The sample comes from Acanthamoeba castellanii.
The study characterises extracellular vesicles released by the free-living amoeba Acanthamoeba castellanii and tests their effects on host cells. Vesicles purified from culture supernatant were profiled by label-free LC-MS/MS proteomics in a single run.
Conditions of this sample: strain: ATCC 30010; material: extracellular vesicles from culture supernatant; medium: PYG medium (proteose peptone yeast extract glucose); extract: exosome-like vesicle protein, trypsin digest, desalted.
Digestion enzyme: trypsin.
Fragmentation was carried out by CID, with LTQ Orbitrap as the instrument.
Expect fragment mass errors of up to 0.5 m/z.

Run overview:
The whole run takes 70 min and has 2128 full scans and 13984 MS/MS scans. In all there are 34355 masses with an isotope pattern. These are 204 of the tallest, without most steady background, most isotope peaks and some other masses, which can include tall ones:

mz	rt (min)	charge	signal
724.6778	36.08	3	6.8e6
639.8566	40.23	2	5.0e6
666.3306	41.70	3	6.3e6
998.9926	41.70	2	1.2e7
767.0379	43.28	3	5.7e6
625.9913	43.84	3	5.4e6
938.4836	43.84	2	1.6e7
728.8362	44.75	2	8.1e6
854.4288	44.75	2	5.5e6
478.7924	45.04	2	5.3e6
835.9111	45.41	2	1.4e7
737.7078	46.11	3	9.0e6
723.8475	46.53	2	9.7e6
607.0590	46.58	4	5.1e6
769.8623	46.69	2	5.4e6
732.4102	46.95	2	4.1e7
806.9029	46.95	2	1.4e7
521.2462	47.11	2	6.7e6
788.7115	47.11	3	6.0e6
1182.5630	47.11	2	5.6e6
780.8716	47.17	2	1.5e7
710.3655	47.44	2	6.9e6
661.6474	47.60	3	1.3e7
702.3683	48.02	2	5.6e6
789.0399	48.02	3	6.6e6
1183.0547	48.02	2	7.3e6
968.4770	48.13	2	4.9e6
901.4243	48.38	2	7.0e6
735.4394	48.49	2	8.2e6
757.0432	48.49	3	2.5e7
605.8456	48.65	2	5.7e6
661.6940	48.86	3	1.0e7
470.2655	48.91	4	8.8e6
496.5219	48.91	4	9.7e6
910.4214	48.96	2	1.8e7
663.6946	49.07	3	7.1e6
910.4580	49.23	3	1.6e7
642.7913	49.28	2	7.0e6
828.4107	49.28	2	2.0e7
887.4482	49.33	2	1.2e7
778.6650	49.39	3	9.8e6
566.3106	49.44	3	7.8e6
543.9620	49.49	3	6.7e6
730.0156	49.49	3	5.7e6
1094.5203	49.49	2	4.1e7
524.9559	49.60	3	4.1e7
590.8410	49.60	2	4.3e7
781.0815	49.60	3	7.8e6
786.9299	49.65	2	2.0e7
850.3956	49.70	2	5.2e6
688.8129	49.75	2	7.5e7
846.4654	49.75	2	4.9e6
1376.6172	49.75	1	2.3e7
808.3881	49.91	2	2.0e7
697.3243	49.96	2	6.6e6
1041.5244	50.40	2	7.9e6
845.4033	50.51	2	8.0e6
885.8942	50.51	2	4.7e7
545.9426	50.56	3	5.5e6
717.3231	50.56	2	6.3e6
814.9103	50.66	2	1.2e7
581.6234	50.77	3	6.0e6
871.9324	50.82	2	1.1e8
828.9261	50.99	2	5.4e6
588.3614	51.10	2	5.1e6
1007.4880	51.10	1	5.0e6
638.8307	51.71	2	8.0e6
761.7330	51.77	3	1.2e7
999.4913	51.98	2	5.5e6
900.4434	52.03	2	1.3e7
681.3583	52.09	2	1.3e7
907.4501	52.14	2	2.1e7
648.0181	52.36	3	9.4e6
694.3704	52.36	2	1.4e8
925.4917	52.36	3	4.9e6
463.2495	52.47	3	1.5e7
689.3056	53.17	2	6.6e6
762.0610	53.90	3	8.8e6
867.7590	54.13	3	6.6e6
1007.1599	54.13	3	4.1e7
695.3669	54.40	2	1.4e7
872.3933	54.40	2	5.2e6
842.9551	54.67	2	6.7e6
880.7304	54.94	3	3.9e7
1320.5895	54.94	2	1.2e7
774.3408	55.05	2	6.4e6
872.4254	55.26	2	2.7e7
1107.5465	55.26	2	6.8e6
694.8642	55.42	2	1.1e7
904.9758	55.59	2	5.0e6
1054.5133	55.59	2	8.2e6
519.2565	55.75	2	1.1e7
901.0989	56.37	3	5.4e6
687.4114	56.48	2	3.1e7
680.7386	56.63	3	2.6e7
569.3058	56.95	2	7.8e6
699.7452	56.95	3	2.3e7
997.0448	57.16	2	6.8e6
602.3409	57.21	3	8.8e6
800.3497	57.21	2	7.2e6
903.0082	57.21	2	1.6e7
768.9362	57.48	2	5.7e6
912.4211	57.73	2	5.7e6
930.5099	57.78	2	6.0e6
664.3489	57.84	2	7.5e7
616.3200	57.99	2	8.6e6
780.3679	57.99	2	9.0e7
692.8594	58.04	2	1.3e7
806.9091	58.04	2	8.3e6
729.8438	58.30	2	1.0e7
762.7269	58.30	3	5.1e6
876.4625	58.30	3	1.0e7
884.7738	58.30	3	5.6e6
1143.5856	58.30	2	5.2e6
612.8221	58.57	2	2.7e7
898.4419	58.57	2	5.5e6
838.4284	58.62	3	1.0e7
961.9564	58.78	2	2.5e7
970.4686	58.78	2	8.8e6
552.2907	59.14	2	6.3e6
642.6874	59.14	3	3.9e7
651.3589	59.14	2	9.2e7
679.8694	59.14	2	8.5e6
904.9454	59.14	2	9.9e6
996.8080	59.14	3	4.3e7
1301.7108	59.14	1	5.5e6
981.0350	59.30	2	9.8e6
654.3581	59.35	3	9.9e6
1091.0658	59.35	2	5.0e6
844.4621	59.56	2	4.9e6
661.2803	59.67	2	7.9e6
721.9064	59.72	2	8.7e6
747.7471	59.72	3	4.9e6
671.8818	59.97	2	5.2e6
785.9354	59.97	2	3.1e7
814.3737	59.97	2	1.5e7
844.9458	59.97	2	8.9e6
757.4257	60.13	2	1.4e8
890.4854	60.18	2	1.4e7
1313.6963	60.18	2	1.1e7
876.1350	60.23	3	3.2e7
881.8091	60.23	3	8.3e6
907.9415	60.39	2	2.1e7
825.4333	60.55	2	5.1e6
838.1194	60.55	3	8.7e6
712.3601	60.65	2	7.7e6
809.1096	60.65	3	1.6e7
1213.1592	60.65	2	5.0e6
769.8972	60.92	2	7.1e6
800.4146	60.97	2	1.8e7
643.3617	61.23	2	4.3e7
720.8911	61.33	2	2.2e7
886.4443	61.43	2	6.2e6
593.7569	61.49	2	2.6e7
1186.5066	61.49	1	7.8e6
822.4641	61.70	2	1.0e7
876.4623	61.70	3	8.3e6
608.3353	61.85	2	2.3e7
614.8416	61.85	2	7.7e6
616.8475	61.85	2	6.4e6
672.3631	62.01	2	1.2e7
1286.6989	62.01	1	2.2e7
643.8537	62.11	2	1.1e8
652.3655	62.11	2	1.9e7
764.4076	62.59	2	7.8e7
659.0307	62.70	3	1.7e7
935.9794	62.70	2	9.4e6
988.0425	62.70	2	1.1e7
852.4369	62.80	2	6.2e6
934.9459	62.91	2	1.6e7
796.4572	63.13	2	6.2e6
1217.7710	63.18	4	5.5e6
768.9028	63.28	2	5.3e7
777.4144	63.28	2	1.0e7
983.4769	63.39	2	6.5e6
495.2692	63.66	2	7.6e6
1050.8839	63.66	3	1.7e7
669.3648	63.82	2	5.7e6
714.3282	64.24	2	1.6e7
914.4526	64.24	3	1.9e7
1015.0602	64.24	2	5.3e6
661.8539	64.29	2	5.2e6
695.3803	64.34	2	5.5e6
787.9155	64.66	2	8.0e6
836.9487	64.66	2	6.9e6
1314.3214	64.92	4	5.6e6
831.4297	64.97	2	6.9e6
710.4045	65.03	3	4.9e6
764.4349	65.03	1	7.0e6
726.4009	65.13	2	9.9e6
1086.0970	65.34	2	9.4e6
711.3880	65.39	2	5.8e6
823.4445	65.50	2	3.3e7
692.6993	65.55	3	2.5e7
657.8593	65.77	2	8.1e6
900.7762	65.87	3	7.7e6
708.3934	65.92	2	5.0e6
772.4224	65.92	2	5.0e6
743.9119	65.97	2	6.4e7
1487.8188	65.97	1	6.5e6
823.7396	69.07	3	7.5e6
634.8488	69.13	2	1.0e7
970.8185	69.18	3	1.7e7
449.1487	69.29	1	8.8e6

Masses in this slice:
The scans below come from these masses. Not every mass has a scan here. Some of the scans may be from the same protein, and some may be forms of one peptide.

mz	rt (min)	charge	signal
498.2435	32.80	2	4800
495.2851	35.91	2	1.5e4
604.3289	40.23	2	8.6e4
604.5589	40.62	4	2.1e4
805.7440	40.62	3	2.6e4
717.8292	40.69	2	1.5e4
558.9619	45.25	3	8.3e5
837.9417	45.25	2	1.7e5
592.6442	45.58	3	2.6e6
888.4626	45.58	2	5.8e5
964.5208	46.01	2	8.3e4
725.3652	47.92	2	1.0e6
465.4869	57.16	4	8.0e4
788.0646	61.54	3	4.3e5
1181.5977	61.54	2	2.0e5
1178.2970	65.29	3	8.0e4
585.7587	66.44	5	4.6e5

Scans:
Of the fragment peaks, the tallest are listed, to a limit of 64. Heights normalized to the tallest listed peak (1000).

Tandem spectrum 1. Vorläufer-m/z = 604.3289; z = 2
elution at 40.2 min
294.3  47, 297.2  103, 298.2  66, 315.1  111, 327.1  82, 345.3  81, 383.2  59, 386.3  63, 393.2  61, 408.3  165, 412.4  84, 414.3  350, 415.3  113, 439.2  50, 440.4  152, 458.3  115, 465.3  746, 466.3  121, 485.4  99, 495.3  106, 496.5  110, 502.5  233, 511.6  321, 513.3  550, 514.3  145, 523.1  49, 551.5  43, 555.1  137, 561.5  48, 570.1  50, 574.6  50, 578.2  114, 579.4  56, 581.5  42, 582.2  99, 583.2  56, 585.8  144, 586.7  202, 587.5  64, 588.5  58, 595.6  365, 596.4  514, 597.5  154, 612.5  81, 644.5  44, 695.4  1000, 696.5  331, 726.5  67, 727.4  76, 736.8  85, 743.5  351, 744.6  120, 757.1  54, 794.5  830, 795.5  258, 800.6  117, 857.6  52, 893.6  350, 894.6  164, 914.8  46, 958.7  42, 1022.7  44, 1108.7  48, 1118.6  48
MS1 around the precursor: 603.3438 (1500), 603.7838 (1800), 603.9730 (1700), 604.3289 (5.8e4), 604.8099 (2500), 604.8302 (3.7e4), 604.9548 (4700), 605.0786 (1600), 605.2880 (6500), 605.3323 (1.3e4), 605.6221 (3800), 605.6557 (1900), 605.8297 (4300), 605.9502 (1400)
Explained peaks:
ion	m/z
y2	294.3
y3	408.3
y4	465.3
y5	596.4
y6	695.4
y7	794.5
y8	893.6
y9 2+	511.6
y10	1108.7
y10 2+	555.1
b3	315.1
b4	414.3
b5	513.3
b6	612.5
b7	743.5
b8	800.6
b3-H2O	297.2
b5-H2O	495.3
b7-NH3	726.5
a4	386.3
a5	485.4
precursor-H2O 2+	595.6
b4 isotope	415.3
y4 isotope	466.3
b5 isotope	514.3
y5 isotope	597.5
y6 isotope	696.5
b7 isotope	744.6
y7 isotope	795.5
y8 isotope	894.6
Best hit: VSQVVVMGNFK
P(correct): 99%
Source protein: Uncharacterized protein (ACA1_112970, L8H453)

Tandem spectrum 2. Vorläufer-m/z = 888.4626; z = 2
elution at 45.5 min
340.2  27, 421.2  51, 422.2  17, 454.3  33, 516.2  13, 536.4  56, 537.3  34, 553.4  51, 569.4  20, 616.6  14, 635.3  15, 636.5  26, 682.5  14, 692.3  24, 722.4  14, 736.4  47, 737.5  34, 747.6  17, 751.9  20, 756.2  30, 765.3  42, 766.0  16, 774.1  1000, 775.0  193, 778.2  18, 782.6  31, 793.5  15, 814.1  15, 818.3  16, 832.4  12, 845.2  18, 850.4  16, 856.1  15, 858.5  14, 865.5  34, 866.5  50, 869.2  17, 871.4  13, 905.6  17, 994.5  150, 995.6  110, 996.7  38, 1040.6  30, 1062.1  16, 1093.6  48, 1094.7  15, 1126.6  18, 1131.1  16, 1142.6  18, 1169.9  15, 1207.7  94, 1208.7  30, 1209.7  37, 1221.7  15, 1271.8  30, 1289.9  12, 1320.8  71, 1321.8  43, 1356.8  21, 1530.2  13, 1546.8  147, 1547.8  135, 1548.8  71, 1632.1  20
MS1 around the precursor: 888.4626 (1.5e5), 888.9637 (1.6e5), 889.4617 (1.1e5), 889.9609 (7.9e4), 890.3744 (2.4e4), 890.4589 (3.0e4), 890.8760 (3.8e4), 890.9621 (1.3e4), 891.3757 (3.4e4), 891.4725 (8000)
Explained peaks:
ion	m/z
y3	421.2
y4	536.4
y6	736.4
y7	865.5
y8	994.5
y9	1093.6
y10	1207.7
y11	1320.8
y13	1546.8
y13 2+	774.1
b7	782.6
b9	1040.6
b13 2+	751.9
y3 isotope	422.2
y8 isotope	995.6
y9 isotope	1094.7
y10 isotope	1208.7
y11 isotope	1321.8
y13 isotope	1547.8
Best hit: TKPELNVEETVDFVR
P(correct): 99%
Source protein: Proteasome subunit beta (ACA1_057790, L8GX50)

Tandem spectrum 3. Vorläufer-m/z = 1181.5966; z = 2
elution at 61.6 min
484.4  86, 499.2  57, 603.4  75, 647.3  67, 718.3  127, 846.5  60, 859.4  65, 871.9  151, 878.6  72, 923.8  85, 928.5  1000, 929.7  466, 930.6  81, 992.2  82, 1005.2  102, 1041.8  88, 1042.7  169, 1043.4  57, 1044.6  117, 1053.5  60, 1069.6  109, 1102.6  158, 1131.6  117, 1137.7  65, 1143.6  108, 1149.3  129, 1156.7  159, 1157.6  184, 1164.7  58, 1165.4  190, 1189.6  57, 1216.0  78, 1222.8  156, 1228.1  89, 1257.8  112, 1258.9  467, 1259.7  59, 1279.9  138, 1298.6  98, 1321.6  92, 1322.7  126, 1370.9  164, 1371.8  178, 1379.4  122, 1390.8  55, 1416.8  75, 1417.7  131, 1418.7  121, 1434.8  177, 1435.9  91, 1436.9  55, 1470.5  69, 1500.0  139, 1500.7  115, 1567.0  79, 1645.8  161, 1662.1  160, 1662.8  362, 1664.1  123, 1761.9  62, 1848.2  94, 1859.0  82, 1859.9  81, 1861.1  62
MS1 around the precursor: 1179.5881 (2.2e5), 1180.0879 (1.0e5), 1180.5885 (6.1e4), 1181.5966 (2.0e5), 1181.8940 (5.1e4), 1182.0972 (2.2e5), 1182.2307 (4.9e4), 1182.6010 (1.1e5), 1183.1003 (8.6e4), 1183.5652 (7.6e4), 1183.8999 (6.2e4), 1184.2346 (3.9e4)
Explained peaks:
ion	m/z
y5	603.4
y6	718.3
y8	928.5
y9	1041.8
y10	1156.7
y11	1257.8
y12	1370.9
y14	1662.1
b13	1321.6
b14	1434.8
b18	1859.0
b9-H2O	846.5
b12-NH3	1189.6
b14-H2O	1416.8
b14-NH3	1417.7
y8 isotope	929.7
b14-NH3 isotope	1418.7
b14 isotope	1435.9
b18 isotope	1859.9
Best hit: ATGGEDAVYQLTDLPLDVESLR
P(correct): 90%
Source protein: Alanyl dipeptidyl peptidase (ACA1_286170, L8H7U8)

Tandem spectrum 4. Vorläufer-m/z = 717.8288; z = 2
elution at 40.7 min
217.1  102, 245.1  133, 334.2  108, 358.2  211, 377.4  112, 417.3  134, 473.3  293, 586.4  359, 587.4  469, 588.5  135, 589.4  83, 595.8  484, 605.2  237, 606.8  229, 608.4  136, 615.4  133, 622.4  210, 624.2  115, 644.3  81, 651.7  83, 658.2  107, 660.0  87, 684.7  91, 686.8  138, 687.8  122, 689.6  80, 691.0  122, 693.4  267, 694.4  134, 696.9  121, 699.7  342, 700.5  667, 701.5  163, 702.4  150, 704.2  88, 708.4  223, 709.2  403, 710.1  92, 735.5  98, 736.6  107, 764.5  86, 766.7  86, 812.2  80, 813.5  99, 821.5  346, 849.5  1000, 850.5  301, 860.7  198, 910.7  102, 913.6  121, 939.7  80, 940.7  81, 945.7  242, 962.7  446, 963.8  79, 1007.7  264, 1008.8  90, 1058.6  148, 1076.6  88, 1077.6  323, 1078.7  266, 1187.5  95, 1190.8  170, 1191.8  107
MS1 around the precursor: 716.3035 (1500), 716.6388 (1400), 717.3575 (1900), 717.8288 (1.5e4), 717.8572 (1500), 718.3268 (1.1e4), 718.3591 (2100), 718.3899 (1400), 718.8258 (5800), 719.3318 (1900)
Explained peaks:
ion	m/z
y3	377.4
y7	849.5
y8	962.7
y9	1077.6
y10	1190.8
y10 2+	595.8
b2	245.1
b3	358.2
b4	473.3
b5	586.4
b9	1058.6
b10	1187.5
precursor-H2O 2+	709.2
y7 isotope	850.5
y8 isotope	963.8
y9 isotope	1078.7
y10 isotope	1191.8
Best hit: DELDIDEDLETK
P(correct): 99%
Source protein: Uncharacterized protein (ACA1_115350, L8H4N4)

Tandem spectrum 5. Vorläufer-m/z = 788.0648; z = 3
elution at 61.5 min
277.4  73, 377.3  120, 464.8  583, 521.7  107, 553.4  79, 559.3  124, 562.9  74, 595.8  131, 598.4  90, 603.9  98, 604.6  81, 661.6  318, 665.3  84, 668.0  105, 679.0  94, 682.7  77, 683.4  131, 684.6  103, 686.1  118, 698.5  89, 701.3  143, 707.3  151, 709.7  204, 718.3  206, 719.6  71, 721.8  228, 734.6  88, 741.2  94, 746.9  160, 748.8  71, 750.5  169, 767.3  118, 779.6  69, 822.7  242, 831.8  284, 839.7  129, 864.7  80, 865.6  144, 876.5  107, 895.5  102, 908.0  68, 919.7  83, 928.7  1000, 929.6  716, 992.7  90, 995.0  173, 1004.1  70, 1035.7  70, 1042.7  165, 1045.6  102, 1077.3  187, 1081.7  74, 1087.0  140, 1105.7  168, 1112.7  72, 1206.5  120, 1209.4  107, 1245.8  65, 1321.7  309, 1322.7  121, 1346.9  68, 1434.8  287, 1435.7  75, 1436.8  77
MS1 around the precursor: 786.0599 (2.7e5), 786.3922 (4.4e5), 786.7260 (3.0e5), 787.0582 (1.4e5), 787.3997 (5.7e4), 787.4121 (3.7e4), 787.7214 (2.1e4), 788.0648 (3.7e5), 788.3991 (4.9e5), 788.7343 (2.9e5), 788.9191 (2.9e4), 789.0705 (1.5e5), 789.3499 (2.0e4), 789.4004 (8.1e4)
The same neutral mass as scan 3, at another charge and at about the same time. Recurring here: scan 3's b13, b14 and y8.
Explained peaks:
ion	m/z
y8	928.7
y8 2+	464.8
y9 2+	521.7
y12 2+	686.1
y14 2+	831.8
b8	701.3
b9	864.7
b10	992.7
b11	1105.7
b11 2+	553.4
b12	1206.5
b12 2+	603.9
b13	1321.7
b13 2+	661.6
b14	1434.8
b19 2+	995.0
y13-H2O 2+	741.2
b8-H2O	683.4
y6 or b14 2+	718.3
y14-H2O 2+ or b16 2+	822.7
y8 isotope	929.6
b13 isotope	1322.7
b14 isotope	1435.7
Best hit: ATGGEDAVYQLTDLPLDVESLR
P(correct): 90%
Source protein: Alanyl dipeptidyl peptidase (ACA1_286170, L8H7U8)

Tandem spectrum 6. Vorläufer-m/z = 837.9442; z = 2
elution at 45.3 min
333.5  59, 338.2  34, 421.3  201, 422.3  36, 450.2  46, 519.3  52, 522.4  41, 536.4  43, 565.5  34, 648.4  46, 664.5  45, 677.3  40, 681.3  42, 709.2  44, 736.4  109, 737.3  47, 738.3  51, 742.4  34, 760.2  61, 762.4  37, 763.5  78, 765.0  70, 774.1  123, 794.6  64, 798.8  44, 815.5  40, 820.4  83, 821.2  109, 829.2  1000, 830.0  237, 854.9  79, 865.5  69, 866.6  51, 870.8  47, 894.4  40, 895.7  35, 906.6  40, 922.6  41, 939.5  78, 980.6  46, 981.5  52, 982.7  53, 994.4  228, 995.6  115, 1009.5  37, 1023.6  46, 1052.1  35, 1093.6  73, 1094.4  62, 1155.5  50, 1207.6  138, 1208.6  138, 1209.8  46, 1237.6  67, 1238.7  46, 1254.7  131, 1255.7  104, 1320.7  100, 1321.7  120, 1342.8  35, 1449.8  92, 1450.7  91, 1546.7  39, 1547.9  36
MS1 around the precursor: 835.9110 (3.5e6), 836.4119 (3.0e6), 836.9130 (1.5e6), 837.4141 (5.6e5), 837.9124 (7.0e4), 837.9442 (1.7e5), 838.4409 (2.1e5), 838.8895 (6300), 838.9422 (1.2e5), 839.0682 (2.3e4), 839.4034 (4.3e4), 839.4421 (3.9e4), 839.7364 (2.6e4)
Against scan 2, this peptide measures about 101.04 Da lighter. The peaks in common include that scan's y6, y7, y8, y9, y10, y11, y13 and y13 2+. Moved by the same mass: scan 2's b7 to 681.3 (b6 here), b9 to 939.5 (b8 here).
Explained peaks:
ion	m/z
y3	421.3
y4	536.4
y6	736.4
y7	865.5
y8	994.4
y9	1093.6
y10	1207.6
y11	1320.7
y12	1449.8
y13	1546.7
y13 2+	774.1
b6	681.3
b8	939.5
b11	1254.7
y4-NH3	519.3
b3-NH3	338.2
b4-H2O	450.2
b6-NH3	664.5
b8-NH3	922.6
b9-NH3	1023.6
b11-NH3	1237.6
precursor-H2O 2+	829.2
y3 isotope	422.3
y6 isotope	737.3
y9 isotope	1094.4
b11-NH3 isotope	1238.7
b11 isotope	1255.7
y12 isotope	1450.7
Best hit: KPELNVEETVDFVR
P(correct): 90%
Source protein: Proteasome subunit beta (ACA1_057790, L8GX50)

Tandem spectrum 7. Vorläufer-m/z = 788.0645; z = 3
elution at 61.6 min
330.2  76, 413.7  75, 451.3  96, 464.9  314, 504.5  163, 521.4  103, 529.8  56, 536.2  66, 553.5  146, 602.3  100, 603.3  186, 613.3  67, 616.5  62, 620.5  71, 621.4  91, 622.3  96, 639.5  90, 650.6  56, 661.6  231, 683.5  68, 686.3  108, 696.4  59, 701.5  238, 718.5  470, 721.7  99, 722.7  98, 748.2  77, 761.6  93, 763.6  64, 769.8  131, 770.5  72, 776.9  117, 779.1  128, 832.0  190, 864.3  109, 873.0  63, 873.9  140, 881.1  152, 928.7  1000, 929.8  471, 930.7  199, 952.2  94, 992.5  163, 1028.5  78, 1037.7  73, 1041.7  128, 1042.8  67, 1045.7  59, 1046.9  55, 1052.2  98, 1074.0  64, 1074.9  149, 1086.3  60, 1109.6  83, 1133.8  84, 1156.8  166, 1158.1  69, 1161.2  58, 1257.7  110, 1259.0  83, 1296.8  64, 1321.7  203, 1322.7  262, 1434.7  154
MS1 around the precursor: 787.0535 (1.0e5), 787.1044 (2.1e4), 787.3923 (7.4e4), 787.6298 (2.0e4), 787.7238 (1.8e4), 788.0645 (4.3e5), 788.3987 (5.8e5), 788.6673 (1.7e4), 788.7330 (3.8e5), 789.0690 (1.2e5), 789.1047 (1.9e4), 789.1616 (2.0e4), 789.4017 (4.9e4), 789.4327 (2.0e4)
Same precursor as scan 5 and at about the same time. The peaks in common include that scan's b11 2+, b13, b13 2+, b14, y8, y8 2+, y9 2+ and y12 2+.
Explained peaks:
ion	m/z
y4	504.5
y5	603.3
y6	718.5
y8	928.7
y8 2+	464.9
y9	1041.7
y9 2+	521.4
y10	1156.8
y11	1257.7
y12 2+	686.3
b7	602.3
b8	701.5
b10	992.5
b11 2+	553.5
b13	1321.7
b13 2+	661.6
b14	1434.7
y11-H2O 2+	620.5
b8-H2O	683.5
y8 isotope	929.8
y9 isotope	1042.8
Best hit: ATGGEDAVYQLTDLPLDVESLR
P(correct): 99%
Source protein: Alanyl dipeptidyl peptidase (ACA1_286170, L8H7U8)

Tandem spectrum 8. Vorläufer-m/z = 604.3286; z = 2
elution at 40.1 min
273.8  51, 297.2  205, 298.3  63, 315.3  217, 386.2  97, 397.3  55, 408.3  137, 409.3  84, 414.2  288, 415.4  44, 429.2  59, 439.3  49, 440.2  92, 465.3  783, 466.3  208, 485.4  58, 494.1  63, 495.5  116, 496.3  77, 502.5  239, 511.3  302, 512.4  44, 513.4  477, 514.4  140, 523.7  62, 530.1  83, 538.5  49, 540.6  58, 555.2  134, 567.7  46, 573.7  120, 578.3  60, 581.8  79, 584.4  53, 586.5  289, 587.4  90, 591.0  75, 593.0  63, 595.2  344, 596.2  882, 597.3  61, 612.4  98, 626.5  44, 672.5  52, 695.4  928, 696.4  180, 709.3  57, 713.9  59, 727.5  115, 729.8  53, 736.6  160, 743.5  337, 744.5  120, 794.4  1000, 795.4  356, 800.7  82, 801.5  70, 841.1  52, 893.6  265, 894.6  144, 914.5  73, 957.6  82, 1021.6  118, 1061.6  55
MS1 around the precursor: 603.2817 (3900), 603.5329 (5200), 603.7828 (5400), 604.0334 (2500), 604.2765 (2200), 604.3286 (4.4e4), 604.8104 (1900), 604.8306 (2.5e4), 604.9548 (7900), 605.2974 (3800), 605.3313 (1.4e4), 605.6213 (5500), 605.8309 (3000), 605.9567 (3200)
Same precursor as scan 1 and at about the same time. Shared peaks include scan 1's b7, y3, y4, y5, y6, y7, y8 and y9 2+.
Explained peaks:
ion	m/z
y3	408.3
y4	465.3
y5	596.2
y6	695.4
y7	794.4
y8	893.6
y9	1021.6
y9 2+	511.3
b3	315.3
b4	414.2
b5	513.4
b6	612.4
b7	743.5
b9	914.5
b10	1061.6
y5-H2O	578.3
b3-H2O	297.2
b4-NH3	397.3
a4	386.2
a5	485.4
a6	584.4
precursor-H2O 2+	595.2
b4 isotope	415.4
y4 isotope	466.3
b5 isotope	514.4
y5 isotope	597.3
y6 isotope	696.4
b7 isotope	744.5
y7 isotope	795.4
y8 isotope	894.6
Best hit: VSQVVVMGNFK
P(correct): 99%
Source protein: Uncharacterized protein (ACA1_112970, L8H453)

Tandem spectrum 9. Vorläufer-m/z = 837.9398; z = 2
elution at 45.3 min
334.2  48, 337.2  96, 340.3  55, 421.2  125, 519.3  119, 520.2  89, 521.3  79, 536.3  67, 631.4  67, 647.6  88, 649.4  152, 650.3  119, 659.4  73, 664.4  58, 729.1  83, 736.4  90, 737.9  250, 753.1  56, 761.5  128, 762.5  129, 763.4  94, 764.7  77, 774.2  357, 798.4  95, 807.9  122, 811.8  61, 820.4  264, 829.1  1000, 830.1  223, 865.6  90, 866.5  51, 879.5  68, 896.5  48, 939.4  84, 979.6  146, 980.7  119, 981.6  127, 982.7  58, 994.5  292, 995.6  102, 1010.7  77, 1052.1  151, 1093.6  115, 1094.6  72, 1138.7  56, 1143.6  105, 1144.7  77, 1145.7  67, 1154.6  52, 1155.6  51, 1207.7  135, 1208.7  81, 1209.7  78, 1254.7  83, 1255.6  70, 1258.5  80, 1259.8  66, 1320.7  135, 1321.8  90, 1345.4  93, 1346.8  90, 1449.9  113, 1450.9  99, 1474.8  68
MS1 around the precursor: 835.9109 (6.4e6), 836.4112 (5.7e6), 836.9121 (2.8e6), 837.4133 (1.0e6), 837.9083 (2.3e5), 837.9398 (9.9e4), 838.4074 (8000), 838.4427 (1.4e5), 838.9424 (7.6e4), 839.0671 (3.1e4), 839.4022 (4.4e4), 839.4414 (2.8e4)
Same precursor as scan 6 and at about the same time. The peaks in common include that scan's y4, y6, y7, y8, y9, y10, y11 and y13 2+.
Explained peaks:
ion	m/z
y3	421.2
y4	536.3
y6	736.4
y7	865.6
y8	994.5
y9	1093.6
y10	1207.7
y11	1320.7
y13 2+	774.2
b8	939.4
b11	1254.7
y4-NH3	519.3
b3-H2O	337.2
b6-NH3	664.4
precursor-H2O 2+	829.1
y7 isotope	866.5
y8 isotope	995.6
y9 isotope	1094.6
y10 isotope	1208.7
b11 isotope	1255.6
y11 isotope	1321.8
Best hit: KPELNVEETVDFVR
P(correct): 99%
Source protein: Proteasome subunit beta (ACA1_057790, L8GX50)

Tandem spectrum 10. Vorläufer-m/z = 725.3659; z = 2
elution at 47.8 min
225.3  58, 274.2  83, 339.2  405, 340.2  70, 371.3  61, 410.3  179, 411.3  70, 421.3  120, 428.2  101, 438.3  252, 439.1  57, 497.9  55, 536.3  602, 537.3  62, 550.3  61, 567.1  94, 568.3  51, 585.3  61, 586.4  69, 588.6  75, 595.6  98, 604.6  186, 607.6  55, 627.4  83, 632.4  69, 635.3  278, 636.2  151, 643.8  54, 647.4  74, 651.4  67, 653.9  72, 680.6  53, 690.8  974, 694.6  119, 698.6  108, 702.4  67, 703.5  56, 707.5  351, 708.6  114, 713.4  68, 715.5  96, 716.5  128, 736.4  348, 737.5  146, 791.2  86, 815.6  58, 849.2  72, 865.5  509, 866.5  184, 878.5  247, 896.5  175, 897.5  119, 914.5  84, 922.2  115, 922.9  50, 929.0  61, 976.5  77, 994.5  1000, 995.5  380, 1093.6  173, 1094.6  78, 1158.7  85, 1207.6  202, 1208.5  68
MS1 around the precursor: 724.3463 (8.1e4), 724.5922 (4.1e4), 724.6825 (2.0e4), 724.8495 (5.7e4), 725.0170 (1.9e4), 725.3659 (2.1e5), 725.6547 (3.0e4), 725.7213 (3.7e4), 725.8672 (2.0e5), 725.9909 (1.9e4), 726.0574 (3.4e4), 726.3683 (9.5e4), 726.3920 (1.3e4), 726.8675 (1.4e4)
Against scan 9, the neutral mass is about 225.15 Da lighter. The peaks in common include scan 9's y3, y4, y6, y7, y8, y9 and y10.
Explained peaks:
ion	m/z
y2	274.2
y3	421.3
y4	536.3
y5	635.3
y6	736.4
y7	865.5
y8	994.5
y8 2+	497.9
y9	1093.6
y10	1207.6
y10 2+	604.6
b5	585.3
b8	914.5
y8-H2O	976.5
b2-H2O	225.3
b3-H2O	339.2
b4-H2O	438.3
b8-H2O	896.5
b10-H2O	1158.7
a4	428.2
precursor-H2O 2+	716.5
y4 isotope	537.3
y5 isotope	636.2
y6 isotope	737.5
y7 isotope	866.5
b8-H2O isotope	897.5
y8 isotope	995.5
y9 isotope	1094.6
y10 isotope	1208.5
Best hit: ELNVEETVDFVR
P(correct): 99%
Source protein: Proteasome subunit beta (ACA1_057790, L8GX50)

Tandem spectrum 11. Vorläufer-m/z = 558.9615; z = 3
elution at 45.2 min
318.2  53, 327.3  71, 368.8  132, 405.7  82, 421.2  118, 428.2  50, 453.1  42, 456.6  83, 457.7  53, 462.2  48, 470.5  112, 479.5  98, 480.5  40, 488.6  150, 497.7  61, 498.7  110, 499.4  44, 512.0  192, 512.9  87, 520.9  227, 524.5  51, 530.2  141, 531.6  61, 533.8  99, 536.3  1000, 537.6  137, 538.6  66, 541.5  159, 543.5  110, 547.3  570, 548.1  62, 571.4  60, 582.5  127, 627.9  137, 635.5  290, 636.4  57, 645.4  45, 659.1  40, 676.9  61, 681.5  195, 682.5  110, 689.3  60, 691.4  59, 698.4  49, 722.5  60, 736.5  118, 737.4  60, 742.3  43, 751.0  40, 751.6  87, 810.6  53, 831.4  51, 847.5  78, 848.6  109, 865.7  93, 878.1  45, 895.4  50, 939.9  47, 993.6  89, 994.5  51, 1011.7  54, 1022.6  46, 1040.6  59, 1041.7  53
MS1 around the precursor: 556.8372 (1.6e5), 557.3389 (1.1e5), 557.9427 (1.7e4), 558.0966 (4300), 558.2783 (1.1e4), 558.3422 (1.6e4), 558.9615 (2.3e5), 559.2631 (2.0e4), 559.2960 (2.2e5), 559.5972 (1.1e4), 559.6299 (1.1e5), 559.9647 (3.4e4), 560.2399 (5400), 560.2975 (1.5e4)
The same neutral mass as scan 9, at another charge and at about the same time. Shared peaks include scan 9's y4, y6 and y7.
Explained peaks:
ion	m/z
y4	536.3
y5	635.5
y6	736.5
y6 2+	368.8
y7	865.7
y9 2+	547.3
b5	582.5
b6	681.5
b7	810.6
b7 2+	405.7
b8 2+	470.5
b9	1040.6
b9 2+	520.9
b11 2+	627.9
b13 2+	751.0
y7-H2O	847.5
b9-H2O	1022.6
b9-H2O 2+	512.0
a3	327.3
y5 isotope	636.4
b6 isotope	682.5
y6 isotope	737.4
Best hit: KPELNVEETVDFVR
P(correct): 99%
Source protein: Proteasome subunit beta (ACA1_057790, L8GX50)

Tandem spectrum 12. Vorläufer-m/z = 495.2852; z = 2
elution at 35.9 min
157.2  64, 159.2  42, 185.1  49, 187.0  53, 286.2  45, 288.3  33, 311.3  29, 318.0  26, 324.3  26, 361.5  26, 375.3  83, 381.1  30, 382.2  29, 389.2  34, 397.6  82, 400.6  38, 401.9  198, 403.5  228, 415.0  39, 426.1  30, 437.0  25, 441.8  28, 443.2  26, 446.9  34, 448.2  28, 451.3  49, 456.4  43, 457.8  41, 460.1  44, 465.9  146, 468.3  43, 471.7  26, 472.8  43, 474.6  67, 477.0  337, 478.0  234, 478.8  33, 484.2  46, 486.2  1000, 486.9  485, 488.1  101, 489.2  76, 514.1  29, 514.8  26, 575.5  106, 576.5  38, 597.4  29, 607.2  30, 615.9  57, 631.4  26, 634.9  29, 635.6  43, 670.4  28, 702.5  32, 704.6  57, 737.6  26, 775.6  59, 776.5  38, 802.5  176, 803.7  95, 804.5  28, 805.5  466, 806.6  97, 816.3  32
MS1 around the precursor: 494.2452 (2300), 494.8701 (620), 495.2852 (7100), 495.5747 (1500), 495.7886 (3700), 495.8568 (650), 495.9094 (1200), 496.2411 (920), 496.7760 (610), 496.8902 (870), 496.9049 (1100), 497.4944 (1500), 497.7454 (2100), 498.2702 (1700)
Explained peaks:
ion	m/z
y3	375.3
y5	575.5
y6	704.6
y7	805.5
y7 2+	403.5
b2	185.1
b3	286.2
b7	702.5
b6-H2O	597.4
precursor-H2O 2+	486.2
y5 isotope	576.5
y7 isotope	806.6
Best hit: AITESLSLR
P(correct): 99%
Source protein: G domain-containing protein (ACA1_099260, L8H730)

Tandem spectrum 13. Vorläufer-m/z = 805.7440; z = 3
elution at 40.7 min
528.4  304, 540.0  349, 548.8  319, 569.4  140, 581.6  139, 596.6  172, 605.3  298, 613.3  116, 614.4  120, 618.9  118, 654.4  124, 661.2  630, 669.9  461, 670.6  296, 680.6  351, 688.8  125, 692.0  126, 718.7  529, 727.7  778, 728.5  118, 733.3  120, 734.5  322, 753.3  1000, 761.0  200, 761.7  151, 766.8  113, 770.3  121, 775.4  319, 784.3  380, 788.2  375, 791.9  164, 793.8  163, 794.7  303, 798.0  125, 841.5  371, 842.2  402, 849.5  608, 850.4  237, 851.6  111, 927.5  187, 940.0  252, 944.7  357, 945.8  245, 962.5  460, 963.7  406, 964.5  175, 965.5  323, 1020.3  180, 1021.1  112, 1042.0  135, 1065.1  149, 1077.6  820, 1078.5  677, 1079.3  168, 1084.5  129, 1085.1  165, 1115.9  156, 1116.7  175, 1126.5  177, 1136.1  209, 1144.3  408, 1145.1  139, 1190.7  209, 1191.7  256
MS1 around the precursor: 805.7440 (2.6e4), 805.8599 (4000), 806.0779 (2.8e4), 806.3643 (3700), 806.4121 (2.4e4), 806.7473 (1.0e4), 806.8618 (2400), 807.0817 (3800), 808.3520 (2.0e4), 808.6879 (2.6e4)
Compared with scan 4, this peptide measures about 980.57 Da heavier. The peaks in common include that scan's y7, y8, y9 and y10.
Explained peaks:
ion	m/z
y5	605.3
y6	734.5
y7	849.5
y8	962.5
y9	1077.6
y10	1190.7
y13 2+	761.7
y17 2+	944.7
y19 2+	1065.1
y20 2+	1115.9
y21 2+	1144.3
b5	528.4
b11 2+	548.8
b12 2+	613.3
b13 2+	669.9
b14 2+	727.7
b15 2+	784.3
b16 2+	841.5
b19 2+	1020.3
b19 3+	680.6
y7 isotope	850.4
y9 isotope	1078.5
Best hit: KGTIKPPTASDELDIDEDLETK
P(correct): 99%
Source protein: Uncharacterized protein (ACA1_115350, L8H4N4)

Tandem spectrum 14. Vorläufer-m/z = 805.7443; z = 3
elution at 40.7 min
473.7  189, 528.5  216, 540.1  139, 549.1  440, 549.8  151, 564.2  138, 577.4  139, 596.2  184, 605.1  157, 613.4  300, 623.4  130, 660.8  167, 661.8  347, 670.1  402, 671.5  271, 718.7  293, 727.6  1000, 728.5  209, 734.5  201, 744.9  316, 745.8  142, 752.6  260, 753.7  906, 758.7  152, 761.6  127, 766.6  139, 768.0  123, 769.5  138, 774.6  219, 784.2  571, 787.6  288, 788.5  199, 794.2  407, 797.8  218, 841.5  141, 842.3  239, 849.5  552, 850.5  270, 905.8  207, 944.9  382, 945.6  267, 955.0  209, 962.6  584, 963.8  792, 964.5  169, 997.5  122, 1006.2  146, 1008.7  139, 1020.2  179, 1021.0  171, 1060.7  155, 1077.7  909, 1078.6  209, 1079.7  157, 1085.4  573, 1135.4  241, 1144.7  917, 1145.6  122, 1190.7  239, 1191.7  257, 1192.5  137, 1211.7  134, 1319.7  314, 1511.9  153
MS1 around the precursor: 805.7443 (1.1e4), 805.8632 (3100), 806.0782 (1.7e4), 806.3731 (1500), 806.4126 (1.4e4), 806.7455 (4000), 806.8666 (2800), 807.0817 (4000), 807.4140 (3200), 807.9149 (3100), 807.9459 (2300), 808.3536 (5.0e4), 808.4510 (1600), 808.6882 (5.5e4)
Same precursor as scan 13 and at about the same time. Recurring here: scan 13's b19 2+, y6, y7, y8, y9, y10, y13 2+ and y17 2+.
Explained peaks:
ion	m/z
y6	734.5
y7	849.5
y8	962.6
y9	1077.7
y10	1190.7
y11	1319.7
y11 2+	660.8
y13 2+	761.6
y17 2+	944.9
y18 2+	1008.7
b5	528.5
b11 2+	549.1
b12 2+	613.4
b13 2+	670.1
b14 2+	727.6
b15 2+	784.2
b16 2+	841.5
b18 2+	963.8
b19 2+	1020.2
y8-NH3	945.6
y13-H2O 2+	752.6
b21 2+ or y21-H2O 2+	1135.4
y7 isotope	850.5
y9 isotope	1078.6
Best hit: KGTIKPPTASDELDIDEDLETK
P(correct): 99%
Source protein: Uncharacterized protein (ACA1_115350, L8H4N4)

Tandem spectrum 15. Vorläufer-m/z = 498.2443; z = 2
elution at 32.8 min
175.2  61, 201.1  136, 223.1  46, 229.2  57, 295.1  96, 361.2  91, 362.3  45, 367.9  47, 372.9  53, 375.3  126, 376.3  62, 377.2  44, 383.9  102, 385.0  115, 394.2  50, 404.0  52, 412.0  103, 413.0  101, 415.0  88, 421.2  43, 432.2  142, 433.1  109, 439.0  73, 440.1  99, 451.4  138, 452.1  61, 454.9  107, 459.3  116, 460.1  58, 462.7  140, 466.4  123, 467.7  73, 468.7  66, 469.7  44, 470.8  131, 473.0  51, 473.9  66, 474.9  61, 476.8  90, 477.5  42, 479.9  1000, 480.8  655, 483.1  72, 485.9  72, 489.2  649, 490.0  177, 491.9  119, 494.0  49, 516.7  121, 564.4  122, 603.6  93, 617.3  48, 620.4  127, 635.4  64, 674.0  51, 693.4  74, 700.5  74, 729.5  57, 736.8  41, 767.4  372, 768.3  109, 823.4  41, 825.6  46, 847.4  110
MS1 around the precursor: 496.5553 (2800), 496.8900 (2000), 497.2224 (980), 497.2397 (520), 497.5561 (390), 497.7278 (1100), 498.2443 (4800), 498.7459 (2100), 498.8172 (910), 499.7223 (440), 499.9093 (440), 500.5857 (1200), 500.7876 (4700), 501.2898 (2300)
Explained peaks:
ion	m/z
y1	175.2
y3	361.2
y4	432.2
y6	620.4
y7	767.4
b2	229.2
b5	564.4
b6	635.4
b4-H2O	459.3
b6-H2O	617.3
a2	201.1
precursor-H2O 2+	489.2
y7 isotope	768.3
Best hit: DIFTSAGER
P(correct): 75%
Source protein: Proteasome subunit beta (ACA1_057790, L8GX50), if the peptide is right

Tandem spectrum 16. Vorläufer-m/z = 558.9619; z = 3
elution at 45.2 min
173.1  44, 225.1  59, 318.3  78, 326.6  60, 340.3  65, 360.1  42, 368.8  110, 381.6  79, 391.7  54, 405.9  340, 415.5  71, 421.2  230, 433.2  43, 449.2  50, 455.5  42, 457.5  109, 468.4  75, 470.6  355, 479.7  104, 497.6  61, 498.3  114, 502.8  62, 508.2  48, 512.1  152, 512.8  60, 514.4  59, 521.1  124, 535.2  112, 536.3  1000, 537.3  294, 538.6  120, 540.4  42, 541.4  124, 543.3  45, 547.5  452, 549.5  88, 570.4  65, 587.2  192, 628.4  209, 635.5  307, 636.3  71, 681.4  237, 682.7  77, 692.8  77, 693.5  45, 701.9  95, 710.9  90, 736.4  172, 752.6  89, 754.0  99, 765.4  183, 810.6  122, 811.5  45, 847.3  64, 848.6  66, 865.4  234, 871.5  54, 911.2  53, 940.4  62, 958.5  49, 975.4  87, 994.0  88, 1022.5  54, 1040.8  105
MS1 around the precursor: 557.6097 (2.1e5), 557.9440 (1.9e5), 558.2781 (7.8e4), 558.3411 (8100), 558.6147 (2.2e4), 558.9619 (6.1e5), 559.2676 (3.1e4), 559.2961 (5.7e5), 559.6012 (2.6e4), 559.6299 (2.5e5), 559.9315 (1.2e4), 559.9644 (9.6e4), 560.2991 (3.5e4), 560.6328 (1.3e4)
The same neutral mass as scan 9, at another charge and at about the same time. The peaks in common include that scan's y3, y4, y6 and y7.
Explained peaks:
ion	m/z
y3	421.2
y4	536.3
y5	635.5
y5 2+	318.3
y6	736.4
y6 2+	368.8
y7	865.4
y9 2+	547.5
b4	468.4
b6	681.4
b7	810.6
b7 2+	405.9
b8 2+	470.6
b9 2+	521.1
b10 2+	570.4
b9-H2O	1022.5
y4 isotope	537.3
y5 isotope	636.3
b7 isotope	811.5
Best hit: KPELNVEETVDFVR
P(correct): 99%
Source protein: Proteasome subunit beta (ACA1_057790, L8GX50)

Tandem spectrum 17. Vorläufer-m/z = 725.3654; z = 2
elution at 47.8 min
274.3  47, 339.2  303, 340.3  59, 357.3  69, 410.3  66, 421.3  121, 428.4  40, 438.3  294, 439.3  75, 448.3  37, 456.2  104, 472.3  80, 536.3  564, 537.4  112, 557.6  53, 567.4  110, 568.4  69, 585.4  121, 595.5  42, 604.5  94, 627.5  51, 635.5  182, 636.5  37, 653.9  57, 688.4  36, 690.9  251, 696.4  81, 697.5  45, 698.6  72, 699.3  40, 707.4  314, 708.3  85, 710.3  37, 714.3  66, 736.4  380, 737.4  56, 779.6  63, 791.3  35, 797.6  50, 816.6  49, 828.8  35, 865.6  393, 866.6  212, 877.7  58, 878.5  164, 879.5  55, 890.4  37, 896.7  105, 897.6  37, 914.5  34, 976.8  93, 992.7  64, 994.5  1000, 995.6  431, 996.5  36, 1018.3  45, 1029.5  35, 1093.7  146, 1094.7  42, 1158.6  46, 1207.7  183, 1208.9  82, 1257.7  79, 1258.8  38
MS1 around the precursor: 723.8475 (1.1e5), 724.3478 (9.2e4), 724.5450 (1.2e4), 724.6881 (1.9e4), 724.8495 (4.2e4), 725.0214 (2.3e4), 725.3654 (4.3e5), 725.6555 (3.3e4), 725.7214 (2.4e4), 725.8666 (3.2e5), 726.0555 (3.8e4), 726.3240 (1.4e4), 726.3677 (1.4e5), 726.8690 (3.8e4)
Same precursor as scan 10 and at about the same time. The peaks in common include scan 10's y4, y5, y6, y7, y8, y9, y10 and y10 2+.
Explained peaks:
ion	m/z
y2	274.3
y3	421.3
y4	536.3
y5	635.5
y6	736.4
y7	865.6
y8	994.5
y9	1093.7
y10	1207.7
y10 2+	604.5
b3	357.3
b4	456.2
b5	585.4
b6	714.3
b8	914.5
b9	1029.5
b3-H2O	339.2
b4-H2O	438.3
b5-H2O	567.4
b6-H2O	696.4
b7-H2O	797.6
b8-H2O	896.7
b10-H2O	1158.6
b11-H2O	1257.7
a4	428.4
y4 isotope	537.4
y5 isotope	636.5
y6 isotope	737.4
y7 isotope	866.6
y8 isotope	995.6
y9 isotope	1094.7
y10 isotope	1208.9
Best hit: ELNVEETVDFVR
P(correct): 99%
Source protein: Proteasome subunit beta (ACA1_057790, L8GX50)

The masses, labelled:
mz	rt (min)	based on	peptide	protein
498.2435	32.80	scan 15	DIFTSAGER (uncertain)	Proteasome subunit beta (L8GX50), if the peptide is right
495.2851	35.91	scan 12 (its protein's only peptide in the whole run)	AITESLSLR	G domain-containing protein (L8H730) (rests on one peptide)
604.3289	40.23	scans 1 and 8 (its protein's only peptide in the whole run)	VSQVVVMGNFK	Uncharacterized protein (L8H453) (rests on one peptide)
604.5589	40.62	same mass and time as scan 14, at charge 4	KGTIKPPTASDELDIDEDLETK	Uncharacterized protein (L8H4N4)
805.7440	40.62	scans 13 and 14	KGTIKPPTASDELDIDEDLETK	Uncharacterized protein (L8H4N4)
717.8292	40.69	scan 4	DELDIDEDLETK	Uncharacterized protein (L8H4N4)
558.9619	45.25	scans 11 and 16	KPELNVEETVDFVR	Proteasome subunit beta (L8GX50)
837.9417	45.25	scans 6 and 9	KPELNVEETVDFVR	Proteasome subunit beta (L8GX50)
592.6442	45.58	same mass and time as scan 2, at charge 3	TKPELNVEETVDFVR	Proteasome subunit beta (L8GX50)
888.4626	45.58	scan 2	TKPELNVEETVDFVR	Proteasome subunit beta (L8GX50)
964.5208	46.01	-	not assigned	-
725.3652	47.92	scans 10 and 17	ELNVEETVDFVR	Proteasome subunit beta (L8GX50)
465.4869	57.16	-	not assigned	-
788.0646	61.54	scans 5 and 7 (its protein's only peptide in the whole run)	ATGGEDAVYQLTDLPLDVESLR	Alanyl dipeptidyl peptidase (L8H7U8) (rests on one peptide)
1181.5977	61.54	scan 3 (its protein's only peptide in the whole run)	ATGGEDAVYQLTDLPLDVESLR	Alanyl dipeptidyl peptidase (L8H7U8) (rests on one peptide)
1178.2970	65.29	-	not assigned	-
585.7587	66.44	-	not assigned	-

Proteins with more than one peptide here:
- Scans 2, 6, 9, 10, 11, 16 and 17: 3 peptides of Proteasome subunit beta (ACA1_057790, L8GX50). These scans cover residues 185-199 of its 236 residues. Scan 15 may belong here too.
- Scans 4, 13 and 14: 2 peptides of Uncharacterized protein (ACA1_115350, L8H4N4). These scans cover residues 40-61 of its 202 residues.